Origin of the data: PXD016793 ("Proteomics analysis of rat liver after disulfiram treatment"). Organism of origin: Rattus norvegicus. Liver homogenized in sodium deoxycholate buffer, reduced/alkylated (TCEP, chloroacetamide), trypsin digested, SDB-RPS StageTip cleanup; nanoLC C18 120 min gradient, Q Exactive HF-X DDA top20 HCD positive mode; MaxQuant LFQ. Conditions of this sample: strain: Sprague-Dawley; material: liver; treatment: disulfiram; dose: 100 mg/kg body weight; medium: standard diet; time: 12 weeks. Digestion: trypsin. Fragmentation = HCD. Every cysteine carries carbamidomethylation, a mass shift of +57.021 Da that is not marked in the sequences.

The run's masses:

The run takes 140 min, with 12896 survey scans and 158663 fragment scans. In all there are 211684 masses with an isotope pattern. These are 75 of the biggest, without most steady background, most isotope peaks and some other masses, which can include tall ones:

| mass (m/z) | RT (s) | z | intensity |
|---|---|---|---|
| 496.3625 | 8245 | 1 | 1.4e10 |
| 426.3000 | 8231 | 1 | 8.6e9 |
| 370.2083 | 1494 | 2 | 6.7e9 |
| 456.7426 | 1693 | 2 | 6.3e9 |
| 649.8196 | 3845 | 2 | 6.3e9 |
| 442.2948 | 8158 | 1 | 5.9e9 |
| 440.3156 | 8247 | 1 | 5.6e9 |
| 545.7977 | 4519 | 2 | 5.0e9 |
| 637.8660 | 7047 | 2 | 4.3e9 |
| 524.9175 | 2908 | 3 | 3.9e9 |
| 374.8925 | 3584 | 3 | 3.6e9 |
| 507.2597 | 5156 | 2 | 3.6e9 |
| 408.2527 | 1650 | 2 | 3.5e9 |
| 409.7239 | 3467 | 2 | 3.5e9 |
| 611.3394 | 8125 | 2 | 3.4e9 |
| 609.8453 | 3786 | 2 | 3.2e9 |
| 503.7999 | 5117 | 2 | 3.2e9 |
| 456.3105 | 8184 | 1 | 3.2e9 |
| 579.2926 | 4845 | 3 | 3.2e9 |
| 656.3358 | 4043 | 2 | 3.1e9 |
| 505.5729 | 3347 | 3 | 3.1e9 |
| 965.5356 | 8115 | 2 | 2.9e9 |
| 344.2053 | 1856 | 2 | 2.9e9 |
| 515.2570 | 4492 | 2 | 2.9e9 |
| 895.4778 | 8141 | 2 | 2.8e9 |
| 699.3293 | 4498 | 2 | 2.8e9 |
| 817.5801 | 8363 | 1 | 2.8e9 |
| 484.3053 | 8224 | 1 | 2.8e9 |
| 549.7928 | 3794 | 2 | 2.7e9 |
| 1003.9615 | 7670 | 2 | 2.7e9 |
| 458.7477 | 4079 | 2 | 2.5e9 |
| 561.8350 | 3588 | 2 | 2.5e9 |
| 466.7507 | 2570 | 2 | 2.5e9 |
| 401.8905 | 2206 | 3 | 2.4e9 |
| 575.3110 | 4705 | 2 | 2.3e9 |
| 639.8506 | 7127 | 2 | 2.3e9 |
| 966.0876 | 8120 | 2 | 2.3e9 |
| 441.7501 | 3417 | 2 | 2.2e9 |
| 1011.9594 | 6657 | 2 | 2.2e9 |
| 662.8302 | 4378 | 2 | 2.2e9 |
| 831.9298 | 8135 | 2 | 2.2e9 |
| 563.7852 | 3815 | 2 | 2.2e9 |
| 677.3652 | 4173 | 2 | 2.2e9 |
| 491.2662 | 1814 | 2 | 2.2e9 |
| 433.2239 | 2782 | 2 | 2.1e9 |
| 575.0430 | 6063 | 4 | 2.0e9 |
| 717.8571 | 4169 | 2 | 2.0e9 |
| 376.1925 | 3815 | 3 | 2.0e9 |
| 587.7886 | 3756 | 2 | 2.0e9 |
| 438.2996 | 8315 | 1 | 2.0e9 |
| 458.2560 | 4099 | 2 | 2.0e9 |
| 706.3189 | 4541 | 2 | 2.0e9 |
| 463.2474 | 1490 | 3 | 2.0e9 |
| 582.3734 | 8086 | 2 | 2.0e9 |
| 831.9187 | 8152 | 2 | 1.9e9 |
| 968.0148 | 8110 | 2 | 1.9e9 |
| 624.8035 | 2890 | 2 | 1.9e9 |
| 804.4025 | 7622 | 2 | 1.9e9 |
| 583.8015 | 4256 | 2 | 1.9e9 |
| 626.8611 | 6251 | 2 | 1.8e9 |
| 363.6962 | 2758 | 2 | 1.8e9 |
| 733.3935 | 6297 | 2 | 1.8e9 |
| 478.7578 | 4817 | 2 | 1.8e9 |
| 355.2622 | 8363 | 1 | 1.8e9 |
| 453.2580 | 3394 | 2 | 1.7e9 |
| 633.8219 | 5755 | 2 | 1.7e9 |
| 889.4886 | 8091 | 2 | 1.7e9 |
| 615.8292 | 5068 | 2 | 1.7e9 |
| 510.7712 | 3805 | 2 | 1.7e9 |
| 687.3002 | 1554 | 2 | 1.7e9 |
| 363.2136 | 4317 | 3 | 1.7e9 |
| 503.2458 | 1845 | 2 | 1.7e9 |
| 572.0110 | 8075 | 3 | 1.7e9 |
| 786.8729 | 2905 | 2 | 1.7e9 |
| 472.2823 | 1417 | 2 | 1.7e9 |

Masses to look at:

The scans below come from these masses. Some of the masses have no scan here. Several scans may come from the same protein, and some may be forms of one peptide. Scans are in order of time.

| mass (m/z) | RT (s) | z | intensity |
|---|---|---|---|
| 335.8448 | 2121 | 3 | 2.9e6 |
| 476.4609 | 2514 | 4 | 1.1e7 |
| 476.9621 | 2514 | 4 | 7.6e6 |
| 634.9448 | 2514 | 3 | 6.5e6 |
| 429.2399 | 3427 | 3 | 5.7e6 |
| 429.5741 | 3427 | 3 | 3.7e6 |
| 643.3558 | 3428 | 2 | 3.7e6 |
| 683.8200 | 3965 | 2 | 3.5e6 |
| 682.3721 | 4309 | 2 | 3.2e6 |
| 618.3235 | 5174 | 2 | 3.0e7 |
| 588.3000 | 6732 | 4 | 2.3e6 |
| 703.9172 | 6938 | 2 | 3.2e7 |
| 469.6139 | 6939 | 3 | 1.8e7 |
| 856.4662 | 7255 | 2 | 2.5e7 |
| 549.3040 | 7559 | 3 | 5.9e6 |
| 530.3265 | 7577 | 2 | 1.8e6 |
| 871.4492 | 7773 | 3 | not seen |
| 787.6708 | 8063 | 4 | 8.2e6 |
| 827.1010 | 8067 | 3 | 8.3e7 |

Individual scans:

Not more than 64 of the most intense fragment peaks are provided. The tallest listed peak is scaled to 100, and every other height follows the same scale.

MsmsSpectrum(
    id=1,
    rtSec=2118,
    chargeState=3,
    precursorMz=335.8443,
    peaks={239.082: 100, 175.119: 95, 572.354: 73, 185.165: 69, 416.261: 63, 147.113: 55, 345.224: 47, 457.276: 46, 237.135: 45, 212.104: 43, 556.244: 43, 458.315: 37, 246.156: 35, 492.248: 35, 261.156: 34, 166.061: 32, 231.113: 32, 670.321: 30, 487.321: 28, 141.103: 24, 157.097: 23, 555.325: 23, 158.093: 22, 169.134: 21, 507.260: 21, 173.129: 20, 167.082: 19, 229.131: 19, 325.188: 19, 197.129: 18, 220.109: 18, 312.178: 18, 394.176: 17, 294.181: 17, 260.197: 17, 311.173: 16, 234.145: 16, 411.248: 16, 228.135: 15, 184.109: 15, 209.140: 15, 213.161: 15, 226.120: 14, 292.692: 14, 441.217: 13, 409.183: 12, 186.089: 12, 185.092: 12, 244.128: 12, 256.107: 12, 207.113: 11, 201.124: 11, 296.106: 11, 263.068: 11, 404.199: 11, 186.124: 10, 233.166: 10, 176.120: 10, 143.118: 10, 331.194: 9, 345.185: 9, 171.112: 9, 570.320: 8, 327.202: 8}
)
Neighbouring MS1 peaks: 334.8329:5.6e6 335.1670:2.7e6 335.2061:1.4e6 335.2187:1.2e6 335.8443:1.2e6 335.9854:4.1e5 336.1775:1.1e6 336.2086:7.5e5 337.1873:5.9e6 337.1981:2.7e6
Interpreted peaks: y1 at 147.113, y2 at 234.145, y3 at 394.176, y4 at 507.260, y5 at 670.321, y6++ at 404.199
Top candidate: VVHYLCSK (fairly confident, 90%)
From: Lysosomal phospholipase A and acyltransferase (Pla2g15, Q675A5)

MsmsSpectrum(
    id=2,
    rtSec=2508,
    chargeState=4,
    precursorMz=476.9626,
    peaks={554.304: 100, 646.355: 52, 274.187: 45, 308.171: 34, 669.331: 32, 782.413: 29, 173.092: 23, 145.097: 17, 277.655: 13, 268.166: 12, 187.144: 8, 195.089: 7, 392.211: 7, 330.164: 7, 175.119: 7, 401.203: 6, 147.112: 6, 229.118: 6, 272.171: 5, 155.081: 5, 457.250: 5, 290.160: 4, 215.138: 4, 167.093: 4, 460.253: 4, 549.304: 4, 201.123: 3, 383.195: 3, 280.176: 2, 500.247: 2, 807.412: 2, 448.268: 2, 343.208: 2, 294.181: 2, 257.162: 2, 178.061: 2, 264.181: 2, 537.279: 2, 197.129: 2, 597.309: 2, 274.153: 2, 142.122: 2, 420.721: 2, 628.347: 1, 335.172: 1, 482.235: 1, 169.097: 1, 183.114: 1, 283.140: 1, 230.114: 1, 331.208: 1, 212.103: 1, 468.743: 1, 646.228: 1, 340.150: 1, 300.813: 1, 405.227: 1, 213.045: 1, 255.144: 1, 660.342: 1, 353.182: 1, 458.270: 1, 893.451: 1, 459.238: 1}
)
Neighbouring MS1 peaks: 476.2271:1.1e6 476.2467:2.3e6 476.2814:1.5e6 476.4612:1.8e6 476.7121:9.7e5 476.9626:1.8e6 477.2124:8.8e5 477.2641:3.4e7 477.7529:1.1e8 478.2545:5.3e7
Interpreted peaks: y1 at 175.119, y2 at 274.187, y3 at 331.208, y4 at 460.253, y5 at 597.309, b2 at 215.138, y2-NH3 at 257.162, b2-H2O at 197.129, a2 at 187.144
Top candidate: LTQACM(ox)EGHDFHEGVR with an M+2 precursor (leaning, 80%)
From: 3-hydroxyisobutyryl-CoA hydrolase, mitochondrial (Hibch, Q5XIE6), if the peptide is right

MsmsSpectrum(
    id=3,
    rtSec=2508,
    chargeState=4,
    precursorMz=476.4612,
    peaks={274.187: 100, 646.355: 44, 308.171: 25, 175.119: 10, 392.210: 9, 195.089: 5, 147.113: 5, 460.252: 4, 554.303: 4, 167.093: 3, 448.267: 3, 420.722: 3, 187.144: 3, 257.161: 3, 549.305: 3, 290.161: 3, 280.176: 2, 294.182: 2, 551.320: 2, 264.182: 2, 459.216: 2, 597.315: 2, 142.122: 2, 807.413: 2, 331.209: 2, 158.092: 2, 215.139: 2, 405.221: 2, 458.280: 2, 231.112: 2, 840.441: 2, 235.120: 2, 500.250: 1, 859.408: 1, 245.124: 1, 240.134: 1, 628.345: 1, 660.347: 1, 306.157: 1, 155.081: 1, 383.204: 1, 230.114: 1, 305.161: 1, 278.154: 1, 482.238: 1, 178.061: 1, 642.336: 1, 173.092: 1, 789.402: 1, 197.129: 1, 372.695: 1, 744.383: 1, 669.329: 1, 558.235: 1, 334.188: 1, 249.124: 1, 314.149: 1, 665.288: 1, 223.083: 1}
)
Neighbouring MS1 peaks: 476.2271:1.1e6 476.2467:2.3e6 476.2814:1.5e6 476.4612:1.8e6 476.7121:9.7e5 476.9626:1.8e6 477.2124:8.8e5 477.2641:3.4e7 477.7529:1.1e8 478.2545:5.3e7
Interpreted peaks: y1 at 175.119, y2 at 274.187, y3 at 331.209, y4 at 460.252, y5 at 597.315, y6 at 744.383, y6++ at 372.695, y7 at 859.408, y11++ at 665.288, b2 at 215.139, y1-NH3 at 158.092, y2-NH3 at 257.161, b2-H2O at 197.129, a2 at 187.144, int(GH-CO) at 167.093, int(GH) at 195.089, int(TQ) at 230.114
Top candidate: LTQACM(ox)EGHDFHEGVR (confident, 99%)
From: 3-hydroxyisobutyryl-CoA hydrolase, mitochondrial (Hibch, Q5XIE6)

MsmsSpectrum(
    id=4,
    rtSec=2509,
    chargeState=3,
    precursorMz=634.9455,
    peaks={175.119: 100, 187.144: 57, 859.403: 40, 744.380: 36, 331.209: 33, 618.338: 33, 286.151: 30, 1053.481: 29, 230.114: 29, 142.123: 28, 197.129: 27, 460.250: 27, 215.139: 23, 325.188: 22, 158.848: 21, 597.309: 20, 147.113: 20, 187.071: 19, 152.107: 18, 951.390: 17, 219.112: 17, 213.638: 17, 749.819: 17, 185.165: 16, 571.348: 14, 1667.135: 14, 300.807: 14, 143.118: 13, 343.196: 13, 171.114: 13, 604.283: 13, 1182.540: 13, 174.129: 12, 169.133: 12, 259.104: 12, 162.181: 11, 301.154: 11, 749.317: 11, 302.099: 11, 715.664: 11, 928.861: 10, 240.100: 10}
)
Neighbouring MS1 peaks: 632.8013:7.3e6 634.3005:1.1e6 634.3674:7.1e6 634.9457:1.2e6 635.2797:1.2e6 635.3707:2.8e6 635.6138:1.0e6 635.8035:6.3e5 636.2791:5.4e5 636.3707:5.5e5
Same neutral mass as scan 3, at another charge and at about the same time. Shared peaks include that scan's b2, y1, y3, y4, y5, y6 and y7.
Interpreted peaks: y1 at 175.119, y3 at 331.209, y4 at 460.250, y5 at 597.309, y6 at 744.380, y7 at 859.403, y9 at 1053.481, b2 at 215.139, b3 at 343.196, b2-H2O at 197.129, b3-H2O at 325.188, a2 at 187.144, int(EG) at 187.071, int(TQ) at 230.114
Top candidate: LTQACM(ox)EGHDFHEGVR (confident, 99%)
From: 3-hydroxyisobutyryl-CoA hydrolase, mitochondrial (Hibch, Q5XIE6)

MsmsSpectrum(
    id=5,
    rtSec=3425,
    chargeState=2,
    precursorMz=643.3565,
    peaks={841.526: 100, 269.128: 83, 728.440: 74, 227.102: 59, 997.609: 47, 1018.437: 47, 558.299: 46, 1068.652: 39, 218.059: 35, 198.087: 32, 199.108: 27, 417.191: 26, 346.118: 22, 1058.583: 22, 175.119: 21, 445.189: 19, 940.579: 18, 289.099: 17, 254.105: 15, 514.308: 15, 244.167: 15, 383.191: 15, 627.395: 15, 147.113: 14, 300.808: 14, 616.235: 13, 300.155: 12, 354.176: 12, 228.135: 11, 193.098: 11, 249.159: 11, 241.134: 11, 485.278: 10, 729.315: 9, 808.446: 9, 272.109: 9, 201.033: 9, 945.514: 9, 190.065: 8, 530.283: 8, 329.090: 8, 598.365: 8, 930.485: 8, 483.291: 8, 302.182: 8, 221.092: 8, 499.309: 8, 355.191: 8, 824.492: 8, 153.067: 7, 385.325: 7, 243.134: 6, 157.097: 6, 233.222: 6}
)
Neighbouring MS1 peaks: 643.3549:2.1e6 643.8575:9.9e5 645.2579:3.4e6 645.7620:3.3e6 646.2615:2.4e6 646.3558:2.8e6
Interpreted peaks: y1 at 147.113, y2 at 244.167, y4 at 514.308, y5 at 627.395, y6 at 728.440, y7 at 841.526, y8 at 940.579, y9 at 997.609, y9++ at 499.309, y10 at 1068.652, b2 at 218.059, b3 at 289.099, b4 at 346.118, b5 at 445.189, y7-NH3 at 824.492, a2 at 190.065, a5 at 417.191, int(GV) at 157.097, int(LN) at 228.135
Top candidate: GCAGVITLNRPK (confident, 99%)
From: 3-hydroxyisobutyryl-CoA hydrolase, mitochondrial (Hibch, Q5XIE6)

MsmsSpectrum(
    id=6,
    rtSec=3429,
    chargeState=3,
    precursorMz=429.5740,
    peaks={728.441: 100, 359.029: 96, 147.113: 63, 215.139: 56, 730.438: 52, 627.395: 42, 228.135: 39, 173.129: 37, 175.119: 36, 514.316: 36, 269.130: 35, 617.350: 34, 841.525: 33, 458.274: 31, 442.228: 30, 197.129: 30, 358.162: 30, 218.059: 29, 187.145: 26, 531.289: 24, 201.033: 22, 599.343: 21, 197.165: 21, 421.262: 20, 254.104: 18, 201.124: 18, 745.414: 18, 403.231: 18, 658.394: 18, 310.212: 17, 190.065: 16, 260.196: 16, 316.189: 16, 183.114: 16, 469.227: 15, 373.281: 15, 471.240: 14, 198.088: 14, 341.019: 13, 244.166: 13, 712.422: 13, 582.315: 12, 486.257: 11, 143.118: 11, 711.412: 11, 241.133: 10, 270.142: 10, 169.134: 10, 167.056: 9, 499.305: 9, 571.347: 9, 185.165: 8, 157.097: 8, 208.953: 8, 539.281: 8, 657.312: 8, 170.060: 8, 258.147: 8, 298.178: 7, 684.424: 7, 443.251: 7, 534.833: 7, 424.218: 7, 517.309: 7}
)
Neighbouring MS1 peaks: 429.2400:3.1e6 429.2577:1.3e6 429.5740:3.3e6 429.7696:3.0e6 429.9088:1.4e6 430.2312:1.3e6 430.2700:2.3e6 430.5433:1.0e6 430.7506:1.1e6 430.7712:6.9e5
Interpreted peaks: y1 at 147.113, y2 at 244.166, y4 at 514.316, y5 at 627.395, y6 at 728.441, y7 at 841.525, y7++ at 421.262, y9++ at 499.305, y10++ at 534.833, b2 at 218.059, y6-NH3 at 711.412, a2 at 190.065, int(AGV) at 228.135, y6-NH3 13C at 712.422
Top candidate: GCAGVITLNRPK with an M+1 precursor (confident, 99%)
From: 3-hydroxyisobutyryl-CoA hydrolase, mitochondrial (Hibch, Q5XIE6)

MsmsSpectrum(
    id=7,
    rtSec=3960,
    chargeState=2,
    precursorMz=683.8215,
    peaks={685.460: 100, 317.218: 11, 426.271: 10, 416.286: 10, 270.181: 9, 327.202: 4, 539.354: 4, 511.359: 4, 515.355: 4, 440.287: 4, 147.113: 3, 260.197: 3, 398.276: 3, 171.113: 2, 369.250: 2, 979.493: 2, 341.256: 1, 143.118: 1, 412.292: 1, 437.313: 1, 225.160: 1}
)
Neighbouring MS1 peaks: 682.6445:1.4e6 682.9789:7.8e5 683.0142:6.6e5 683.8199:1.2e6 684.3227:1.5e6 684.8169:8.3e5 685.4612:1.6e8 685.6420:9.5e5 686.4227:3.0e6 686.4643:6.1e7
Interpreted peaks: y1 at 147.113, y2 at 260.197, y8 at 979.493
Top candidate: QDGSPFAM(ox)EQIK (fairly confident, 90%)
From: 3-hydroxyisobutyryl-CoA hydrolase, mitochondrial (Hibch, Q5XIE6)

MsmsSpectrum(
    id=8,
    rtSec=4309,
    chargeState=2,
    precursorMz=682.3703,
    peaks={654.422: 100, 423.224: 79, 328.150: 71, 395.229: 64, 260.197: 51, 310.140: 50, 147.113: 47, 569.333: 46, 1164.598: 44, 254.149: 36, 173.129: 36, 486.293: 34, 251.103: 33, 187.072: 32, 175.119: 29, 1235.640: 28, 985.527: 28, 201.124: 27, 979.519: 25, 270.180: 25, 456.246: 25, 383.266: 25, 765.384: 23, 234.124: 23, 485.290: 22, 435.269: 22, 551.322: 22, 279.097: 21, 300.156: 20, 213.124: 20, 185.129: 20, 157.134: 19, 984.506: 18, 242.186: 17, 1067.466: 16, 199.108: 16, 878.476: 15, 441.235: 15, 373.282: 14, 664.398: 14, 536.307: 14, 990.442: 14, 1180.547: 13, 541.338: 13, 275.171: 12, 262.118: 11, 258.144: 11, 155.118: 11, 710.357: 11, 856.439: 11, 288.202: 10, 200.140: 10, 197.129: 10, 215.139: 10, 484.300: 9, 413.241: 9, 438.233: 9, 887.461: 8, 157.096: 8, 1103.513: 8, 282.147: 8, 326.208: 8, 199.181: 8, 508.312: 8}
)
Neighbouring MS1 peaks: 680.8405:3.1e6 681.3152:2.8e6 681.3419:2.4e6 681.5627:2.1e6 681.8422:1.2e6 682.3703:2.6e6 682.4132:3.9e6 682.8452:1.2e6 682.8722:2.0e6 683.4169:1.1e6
Interpreted peaks: y1 at 175.119, y3 at 435.269, y6 at 765.384, y7 at 878.476, y8 at 979.519, y10 at 1164.598, y11 at 1235.640, b2 at 200.140
Top candidate: KAGQTLSQDLFR (fairly confident, 90%)
From: 3-hydroxyisobutyryl-CoA hydrolase, mitochondrial (Hibch, Q5XIE6)

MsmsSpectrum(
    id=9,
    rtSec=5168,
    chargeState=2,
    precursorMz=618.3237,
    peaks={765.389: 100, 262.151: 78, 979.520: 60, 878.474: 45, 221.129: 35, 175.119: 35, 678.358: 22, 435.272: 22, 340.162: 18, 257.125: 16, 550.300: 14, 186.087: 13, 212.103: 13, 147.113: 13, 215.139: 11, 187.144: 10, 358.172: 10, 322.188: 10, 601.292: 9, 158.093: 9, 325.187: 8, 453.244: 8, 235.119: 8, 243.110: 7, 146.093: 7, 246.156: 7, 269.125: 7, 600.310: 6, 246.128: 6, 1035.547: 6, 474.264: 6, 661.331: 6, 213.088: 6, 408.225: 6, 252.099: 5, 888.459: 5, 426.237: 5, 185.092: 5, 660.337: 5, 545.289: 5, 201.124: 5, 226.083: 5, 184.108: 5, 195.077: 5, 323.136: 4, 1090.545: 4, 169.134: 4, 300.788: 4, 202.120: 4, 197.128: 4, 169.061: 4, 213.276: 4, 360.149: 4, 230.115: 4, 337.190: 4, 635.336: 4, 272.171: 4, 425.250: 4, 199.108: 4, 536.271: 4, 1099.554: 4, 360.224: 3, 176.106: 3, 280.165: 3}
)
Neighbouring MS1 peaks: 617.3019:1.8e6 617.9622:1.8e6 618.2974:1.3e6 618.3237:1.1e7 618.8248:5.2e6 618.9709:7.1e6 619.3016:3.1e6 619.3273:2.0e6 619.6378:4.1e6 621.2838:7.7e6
Relative to scan 8, the neutral mass is about 128.09 Da lighter. Shared peaks include scan 8's y1, y3, y6, y7 and y8.
Interpreted peaks: y1 at 175.119, y2 at 322.188, y3 at 435.272, y4 at 550.300, y5 at 678.358, y6 at 765.389, y7 at 878.474, y8 at 979.520, b3 at 257.125, b4 at 358.172, y1-NH3 at 158.093, y5-NH3 at 661.331, y9-NH3 at 1090.545, y9-H2O++ at 545.289, b4-H2O at 340.162, b5-H2O at 453.244, int(GQ) at 186.087, int(TL-CO) at 187.144, int(TL-H2O) at 197.128, int(LS) at 201.124, int(QT-CO) at 202.120, int(QT-H2O) at 212.103, int(TL) at 215.139, int(QT) at 230.115
Top candidate: AGQTLSQDLFR (confident, 99%)
From: 3-hydroxyisobutyryl-CoA hydrolase, mitochondrial (Hibch, Q5XIE6)

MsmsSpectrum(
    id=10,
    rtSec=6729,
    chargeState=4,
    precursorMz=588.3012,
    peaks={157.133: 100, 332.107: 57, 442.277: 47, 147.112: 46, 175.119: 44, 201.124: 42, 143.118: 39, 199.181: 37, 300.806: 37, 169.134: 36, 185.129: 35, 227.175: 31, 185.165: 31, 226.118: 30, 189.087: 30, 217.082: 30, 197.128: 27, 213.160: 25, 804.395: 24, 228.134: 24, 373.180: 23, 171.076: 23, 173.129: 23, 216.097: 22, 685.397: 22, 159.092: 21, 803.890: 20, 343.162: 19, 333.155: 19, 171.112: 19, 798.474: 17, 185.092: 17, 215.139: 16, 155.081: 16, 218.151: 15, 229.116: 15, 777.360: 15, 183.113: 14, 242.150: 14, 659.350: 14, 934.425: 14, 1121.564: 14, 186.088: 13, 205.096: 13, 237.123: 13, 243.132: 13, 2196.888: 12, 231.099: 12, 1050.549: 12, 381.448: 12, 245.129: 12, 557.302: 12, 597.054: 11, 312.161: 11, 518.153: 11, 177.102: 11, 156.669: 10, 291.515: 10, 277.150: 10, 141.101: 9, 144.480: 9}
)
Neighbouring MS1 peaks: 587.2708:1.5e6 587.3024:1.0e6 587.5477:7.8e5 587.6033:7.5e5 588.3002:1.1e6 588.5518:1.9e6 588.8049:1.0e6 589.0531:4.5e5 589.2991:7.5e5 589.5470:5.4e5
Interpreted peaks: y1 at 175.119, y4 at 442.277, y5 at 557.302, y6 at 685.397, y7 at 798.474, y9 at 1050.549, y13++ at 803.890, b2 at 185.129, y3-NH3 at 312.161, a2 at 157.133, int(QGF) at 333.155, y13++ 13C at 804.395
Top candidate: AIQGFVQTYYEDHLKDLGPR (fairly confident, 90%)
From: Apolipoprotein C-IV (Apoc4, P55797)

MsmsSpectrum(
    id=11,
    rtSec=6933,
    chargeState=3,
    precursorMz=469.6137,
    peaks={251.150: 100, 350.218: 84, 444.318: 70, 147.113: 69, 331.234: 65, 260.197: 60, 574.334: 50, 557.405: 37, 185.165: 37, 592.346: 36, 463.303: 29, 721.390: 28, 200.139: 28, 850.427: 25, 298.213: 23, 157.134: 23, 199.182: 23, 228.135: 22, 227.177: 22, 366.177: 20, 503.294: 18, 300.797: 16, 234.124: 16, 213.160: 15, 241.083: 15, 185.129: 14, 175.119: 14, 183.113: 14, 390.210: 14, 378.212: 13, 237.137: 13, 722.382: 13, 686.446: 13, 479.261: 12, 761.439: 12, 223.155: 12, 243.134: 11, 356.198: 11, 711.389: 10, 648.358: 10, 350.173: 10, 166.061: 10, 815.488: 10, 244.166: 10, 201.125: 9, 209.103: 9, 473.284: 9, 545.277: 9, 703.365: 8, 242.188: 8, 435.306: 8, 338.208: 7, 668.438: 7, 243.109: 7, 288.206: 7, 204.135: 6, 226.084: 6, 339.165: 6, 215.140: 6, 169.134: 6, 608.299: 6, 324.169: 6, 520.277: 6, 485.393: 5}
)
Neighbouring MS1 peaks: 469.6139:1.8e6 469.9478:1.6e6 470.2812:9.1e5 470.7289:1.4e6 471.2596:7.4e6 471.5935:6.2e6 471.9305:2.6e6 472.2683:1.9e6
Interpreted peaks: y1 at 147.113, y2 at 260.197, y3 at 331.234, y4 at 444.318, y5 at 557.405, y6 at 686.446, y7 at 815.488, b2 at 251.150, b3 at 350.218, b4 at 463.303, b5 at 592.346, b6 at 721.390, b7 at 850.427, y2-H2O at 242.188, y6-H2O at 668.438, b5-H2O at 574.334, a2 at 223.155, a4 at 435.306, int(LA-CO) at 157.134, int(LA) at 185.129, int(VL-CO) at 185.165, int(LL-CO) at 199.182, int(VL) at 213.160, int(LE-CO) at 215.140, int(LL) at 227.177, int(HV) at 237.137, int(LE) at 243.134, int(LLA) at 298.213, int(HVLE) at 479.261
Top candidate: LHVLEEELLALK (confident, 99%)
From: 3-hydroxyisobutyryl-CoA hydrolase, mitochondrial (Hibch, Q5XIE6)

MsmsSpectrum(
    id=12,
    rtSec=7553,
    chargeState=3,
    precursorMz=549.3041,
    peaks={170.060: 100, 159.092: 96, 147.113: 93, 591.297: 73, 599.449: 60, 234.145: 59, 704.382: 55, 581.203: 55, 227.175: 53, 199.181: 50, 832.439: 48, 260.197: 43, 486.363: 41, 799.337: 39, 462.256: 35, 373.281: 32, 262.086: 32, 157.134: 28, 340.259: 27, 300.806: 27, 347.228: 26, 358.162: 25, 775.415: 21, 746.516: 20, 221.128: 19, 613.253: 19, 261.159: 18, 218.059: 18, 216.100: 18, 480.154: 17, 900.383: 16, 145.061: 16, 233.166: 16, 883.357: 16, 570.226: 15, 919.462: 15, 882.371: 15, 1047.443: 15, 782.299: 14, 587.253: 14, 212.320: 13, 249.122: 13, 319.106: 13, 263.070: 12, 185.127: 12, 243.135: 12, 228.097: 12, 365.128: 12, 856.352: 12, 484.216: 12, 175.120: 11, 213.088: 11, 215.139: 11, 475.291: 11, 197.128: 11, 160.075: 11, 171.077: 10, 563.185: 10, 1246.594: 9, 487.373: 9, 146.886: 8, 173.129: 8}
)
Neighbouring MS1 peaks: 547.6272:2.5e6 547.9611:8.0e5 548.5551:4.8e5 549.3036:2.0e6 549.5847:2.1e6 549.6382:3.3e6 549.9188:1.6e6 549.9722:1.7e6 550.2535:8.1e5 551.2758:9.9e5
Interpreted peaks: y1 at 147.113, y2 at 260.197, y3 at 373.281, y4 at 486.363, y5 at 599.449, y6 at 746.516, b4 at 587.253, b6 at 799.337, b7 at 900.383, b8 at 1047.443, b4-NH3 at 570.226, b6-NH3 at 782.299, b7-H2O at 882.371, b7-NH3 at 883.357, int(LII) at 340.259, int(TFLI) at 475.291, int(RDPD) at 484.216, imm. W at 159.092
Top candidate: WERDPDTFLIIIK (confident, 99%)
From: 3-hydroxyisobutyryl-CoA hydrolase, mitochondrial (Hibch, Q5XIE6)
Likely also present: TCGFDFSGALEDISK (3+), giving y2 at 234.145, b2 at 262.086, b3 at 319.106, y3 at 347.228, y4 at 462.256, b5 at 581.203, y5 at 591.297, y6 at 704.382, y7 at 775.415, y8 at 832.439

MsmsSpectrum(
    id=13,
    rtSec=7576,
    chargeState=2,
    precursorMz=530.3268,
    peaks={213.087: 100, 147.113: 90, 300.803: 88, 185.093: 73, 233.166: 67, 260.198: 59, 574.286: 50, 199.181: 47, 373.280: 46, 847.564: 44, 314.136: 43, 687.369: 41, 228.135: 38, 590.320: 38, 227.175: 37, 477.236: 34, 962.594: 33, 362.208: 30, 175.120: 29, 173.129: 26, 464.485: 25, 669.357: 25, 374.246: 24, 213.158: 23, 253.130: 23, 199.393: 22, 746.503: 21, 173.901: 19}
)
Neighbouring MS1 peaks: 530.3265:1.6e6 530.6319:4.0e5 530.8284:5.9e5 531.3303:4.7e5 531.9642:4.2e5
Against scan 12, this peptide measures about 586.25 Da lighter. Recurring here: scan 12's y1, y2 and y3. Shifted by that mass: scan 12's b6 to 213.087 (b2 here), b7 to 314.136 (b3 here).
Interpreted peaks: y1 at 147.113, y2 at 260.198, y3 at 373.280, y7 at 847.564, y8 at 962.594, b2 at 213.087, b3 at 314.136, b5 at 574.286, b6 at 687.369, b6-H2O at 669.357, a2 at 185.093, int(LI-CO) at 199.181, int(LI) at 227.175, int(TFL) at 362.208, int(FLI) at 374.246, int(DTFL) at 477.236
Top candidate: PDTFLIIIK (confident, 99%)
From: 3-hydroxyisobutyryl-CoA hydrolase, mitochondrial (Hibch, Q5XIE6)

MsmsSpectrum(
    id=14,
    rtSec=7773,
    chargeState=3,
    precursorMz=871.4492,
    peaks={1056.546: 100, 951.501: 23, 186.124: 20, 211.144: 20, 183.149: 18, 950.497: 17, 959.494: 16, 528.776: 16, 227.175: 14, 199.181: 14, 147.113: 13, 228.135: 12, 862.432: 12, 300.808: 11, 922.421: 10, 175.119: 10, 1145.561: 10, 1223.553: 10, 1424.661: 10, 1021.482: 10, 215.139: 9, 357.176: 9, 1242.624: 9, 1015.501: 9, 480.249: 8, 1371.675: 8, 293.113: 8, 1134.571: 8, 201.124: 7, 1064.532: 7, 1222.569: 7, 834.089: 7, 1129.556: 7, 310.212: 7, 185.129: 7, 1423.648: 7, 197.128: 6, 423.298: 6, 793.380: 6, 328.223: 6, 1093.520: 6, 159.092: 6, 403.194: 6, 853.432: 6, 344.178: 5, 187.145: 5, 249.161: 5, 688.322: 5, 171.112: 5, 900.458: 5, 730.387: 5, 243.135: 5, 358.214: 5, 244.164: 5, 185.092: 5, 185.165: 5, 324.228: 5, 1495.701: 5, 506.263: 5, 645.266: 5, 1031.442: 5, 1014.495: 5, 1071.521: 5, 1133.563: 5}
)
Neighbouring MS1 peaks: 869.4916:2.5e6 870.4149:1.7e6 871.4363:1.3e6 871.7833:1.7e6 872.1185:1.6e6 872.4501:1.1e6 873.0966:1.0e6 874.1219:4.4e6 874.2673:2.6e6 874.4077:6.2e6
Interpreted peaks: y1 at 175.119, y8 at 862.432, y9 at 959.494, y9++ at 480.249, y10 at 1056.546, y10++ at 528.776, y19++ at 1014.495, y20++ at 1071.521, b2 at 211.144, b3 at 324.228, b9 at 1015.501, b10 at 1129.556, b11 at 1242.624, b12 at 1371.675, a2 at 183.149, int(NLE) at 357.176, int(PLF) at 358.214
Top candidate: IPLFNTDVDNLEGKPPPVFASEGR (confident, 99%)
From: Pseudouridylate synthase 7 homolog (Pus7, A0A8I5ZQ13)

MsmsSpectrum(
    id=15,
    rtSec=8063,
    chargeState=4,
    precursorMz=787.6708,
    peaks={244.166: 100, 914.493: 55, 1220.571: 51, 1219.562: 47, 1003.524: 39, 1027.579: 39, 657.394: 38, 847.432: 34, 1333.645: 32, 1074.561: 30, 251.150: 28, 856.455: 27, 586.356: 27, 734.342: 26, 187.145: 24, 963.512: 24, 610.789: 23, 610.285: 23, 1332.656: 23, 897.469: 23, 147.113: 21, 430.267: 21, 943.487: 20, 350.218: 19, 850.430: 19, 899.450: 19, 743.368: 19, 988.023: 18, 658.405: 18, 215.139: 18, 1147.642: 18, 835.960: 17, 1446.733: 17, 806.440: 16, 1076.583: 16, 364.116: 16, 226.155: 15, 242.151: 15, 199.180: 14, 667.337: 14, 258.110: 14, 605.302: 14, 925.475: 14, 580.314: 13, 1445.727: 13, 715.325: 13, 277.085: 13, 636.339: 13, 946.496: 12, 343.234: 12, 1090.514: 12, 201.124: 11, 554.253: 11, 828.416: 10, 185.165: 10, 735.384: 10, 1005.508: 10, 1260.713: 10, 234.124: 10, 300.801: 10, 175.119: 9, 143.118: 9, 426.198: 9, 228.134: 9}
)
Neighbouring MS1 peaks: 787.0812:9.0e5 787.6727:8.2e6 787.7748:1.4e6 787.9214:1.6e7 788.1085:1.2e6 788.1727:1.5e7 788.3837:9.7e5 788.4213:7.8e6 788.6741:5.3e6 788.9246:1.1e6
Against scan 11, this peptide measures about 1740.83 Da heavier. Shared peaks include scan 11's b2, b3, b7 and y1.
Interpreted peaks: y1 at 147.113, y5 at 605.302, y6 at 734.342, y7 at 847.432, y8 at 946.496, y9 at 1003.524, y10 at 1074.561, b2 at 251.150, b3 at 350.218, b7 at 850.430, b8 at 963.512, b9 at 1076.583, b10 at 1147.642, b11 at 1260.713, b18++ at 988.023, y2-NH3 at 201.124, int(VAG) at 228.134
Top candidate: LHVLEEELLALKSPSAEDVAGVLESYHAK (confident, 99%)
From: 3-hydroxyisobutyryl-CoA hydrolase, mitochondrial (Hibch, Q5XIE6)

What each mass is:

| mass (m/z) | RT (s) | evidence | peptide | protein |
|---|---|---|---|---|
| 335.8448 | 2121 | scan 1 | VVHYLCSK | Pla2g15 |
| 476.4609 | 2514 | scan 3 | LTQACM(ox)EGHDFHEGVR | Hibch |
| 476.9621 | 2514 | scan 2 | LTQACM(ox)EGHDFHEGVR with an M+2 precursor (uncertain) | Hibch, if the peptide is right |
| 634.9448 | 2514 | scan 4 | LTQACM(ox)EGHDFHEGVR | Hibch |
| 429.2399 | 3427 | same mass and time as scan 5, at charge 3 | GCAGVITLNRPK | Hibch |
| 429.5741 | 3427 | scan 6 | GCAGVITLNRPK with an M+1 precursor | Hibch |
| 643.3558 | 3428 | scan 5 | GCAGVITLNRPK | Hibch |
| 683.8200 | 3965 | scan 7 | QDGSPFAM(ox)EQIK | Hibch |
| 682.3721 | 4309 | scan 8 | KAGQTLSQDLFR | Hibch |
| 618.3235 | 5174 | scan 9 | AGQTLSQDLFR | Hibch |
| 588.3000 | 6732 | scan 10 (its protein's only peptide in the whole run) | AIQGFVQTYYEDHLKDLGPR | Apoc4 (rests on one peptide) |
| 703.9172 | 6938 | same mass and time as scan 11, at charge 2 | LHVLEEELLALK | Hibch |
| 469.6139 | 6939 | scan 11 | LHVLEEELLALK | Hibch |
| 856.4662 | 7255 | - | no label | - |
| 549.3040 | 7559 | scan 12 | WERDPDTFLIIIK | Hibch |
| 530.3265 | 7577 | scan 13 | PDTFLIIIK | Hibch |
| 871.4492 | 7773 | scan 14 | IPLFNTDVDNLEGKPPPVFASEGR | Pus7 |
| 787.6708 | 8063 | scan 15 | LHVLEEELLALKSPSAEDVAGVLESYHAK | Hibch |
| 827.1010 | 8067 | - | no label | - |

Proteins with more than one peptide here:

- Scans 3, 4, 5, 6, 7, 8, 9, 11, 12, 13 and 15: 9 peptides of 3-hydroxyisobutyryl-CoA hydrolase, mitochondrial (Hibch, Q5XIE6). These scans cover residues 43-54, 74-86, 107-118, 221-249, 285-296 and 331-346 of its 385 residues. Scan 2 may belong here too.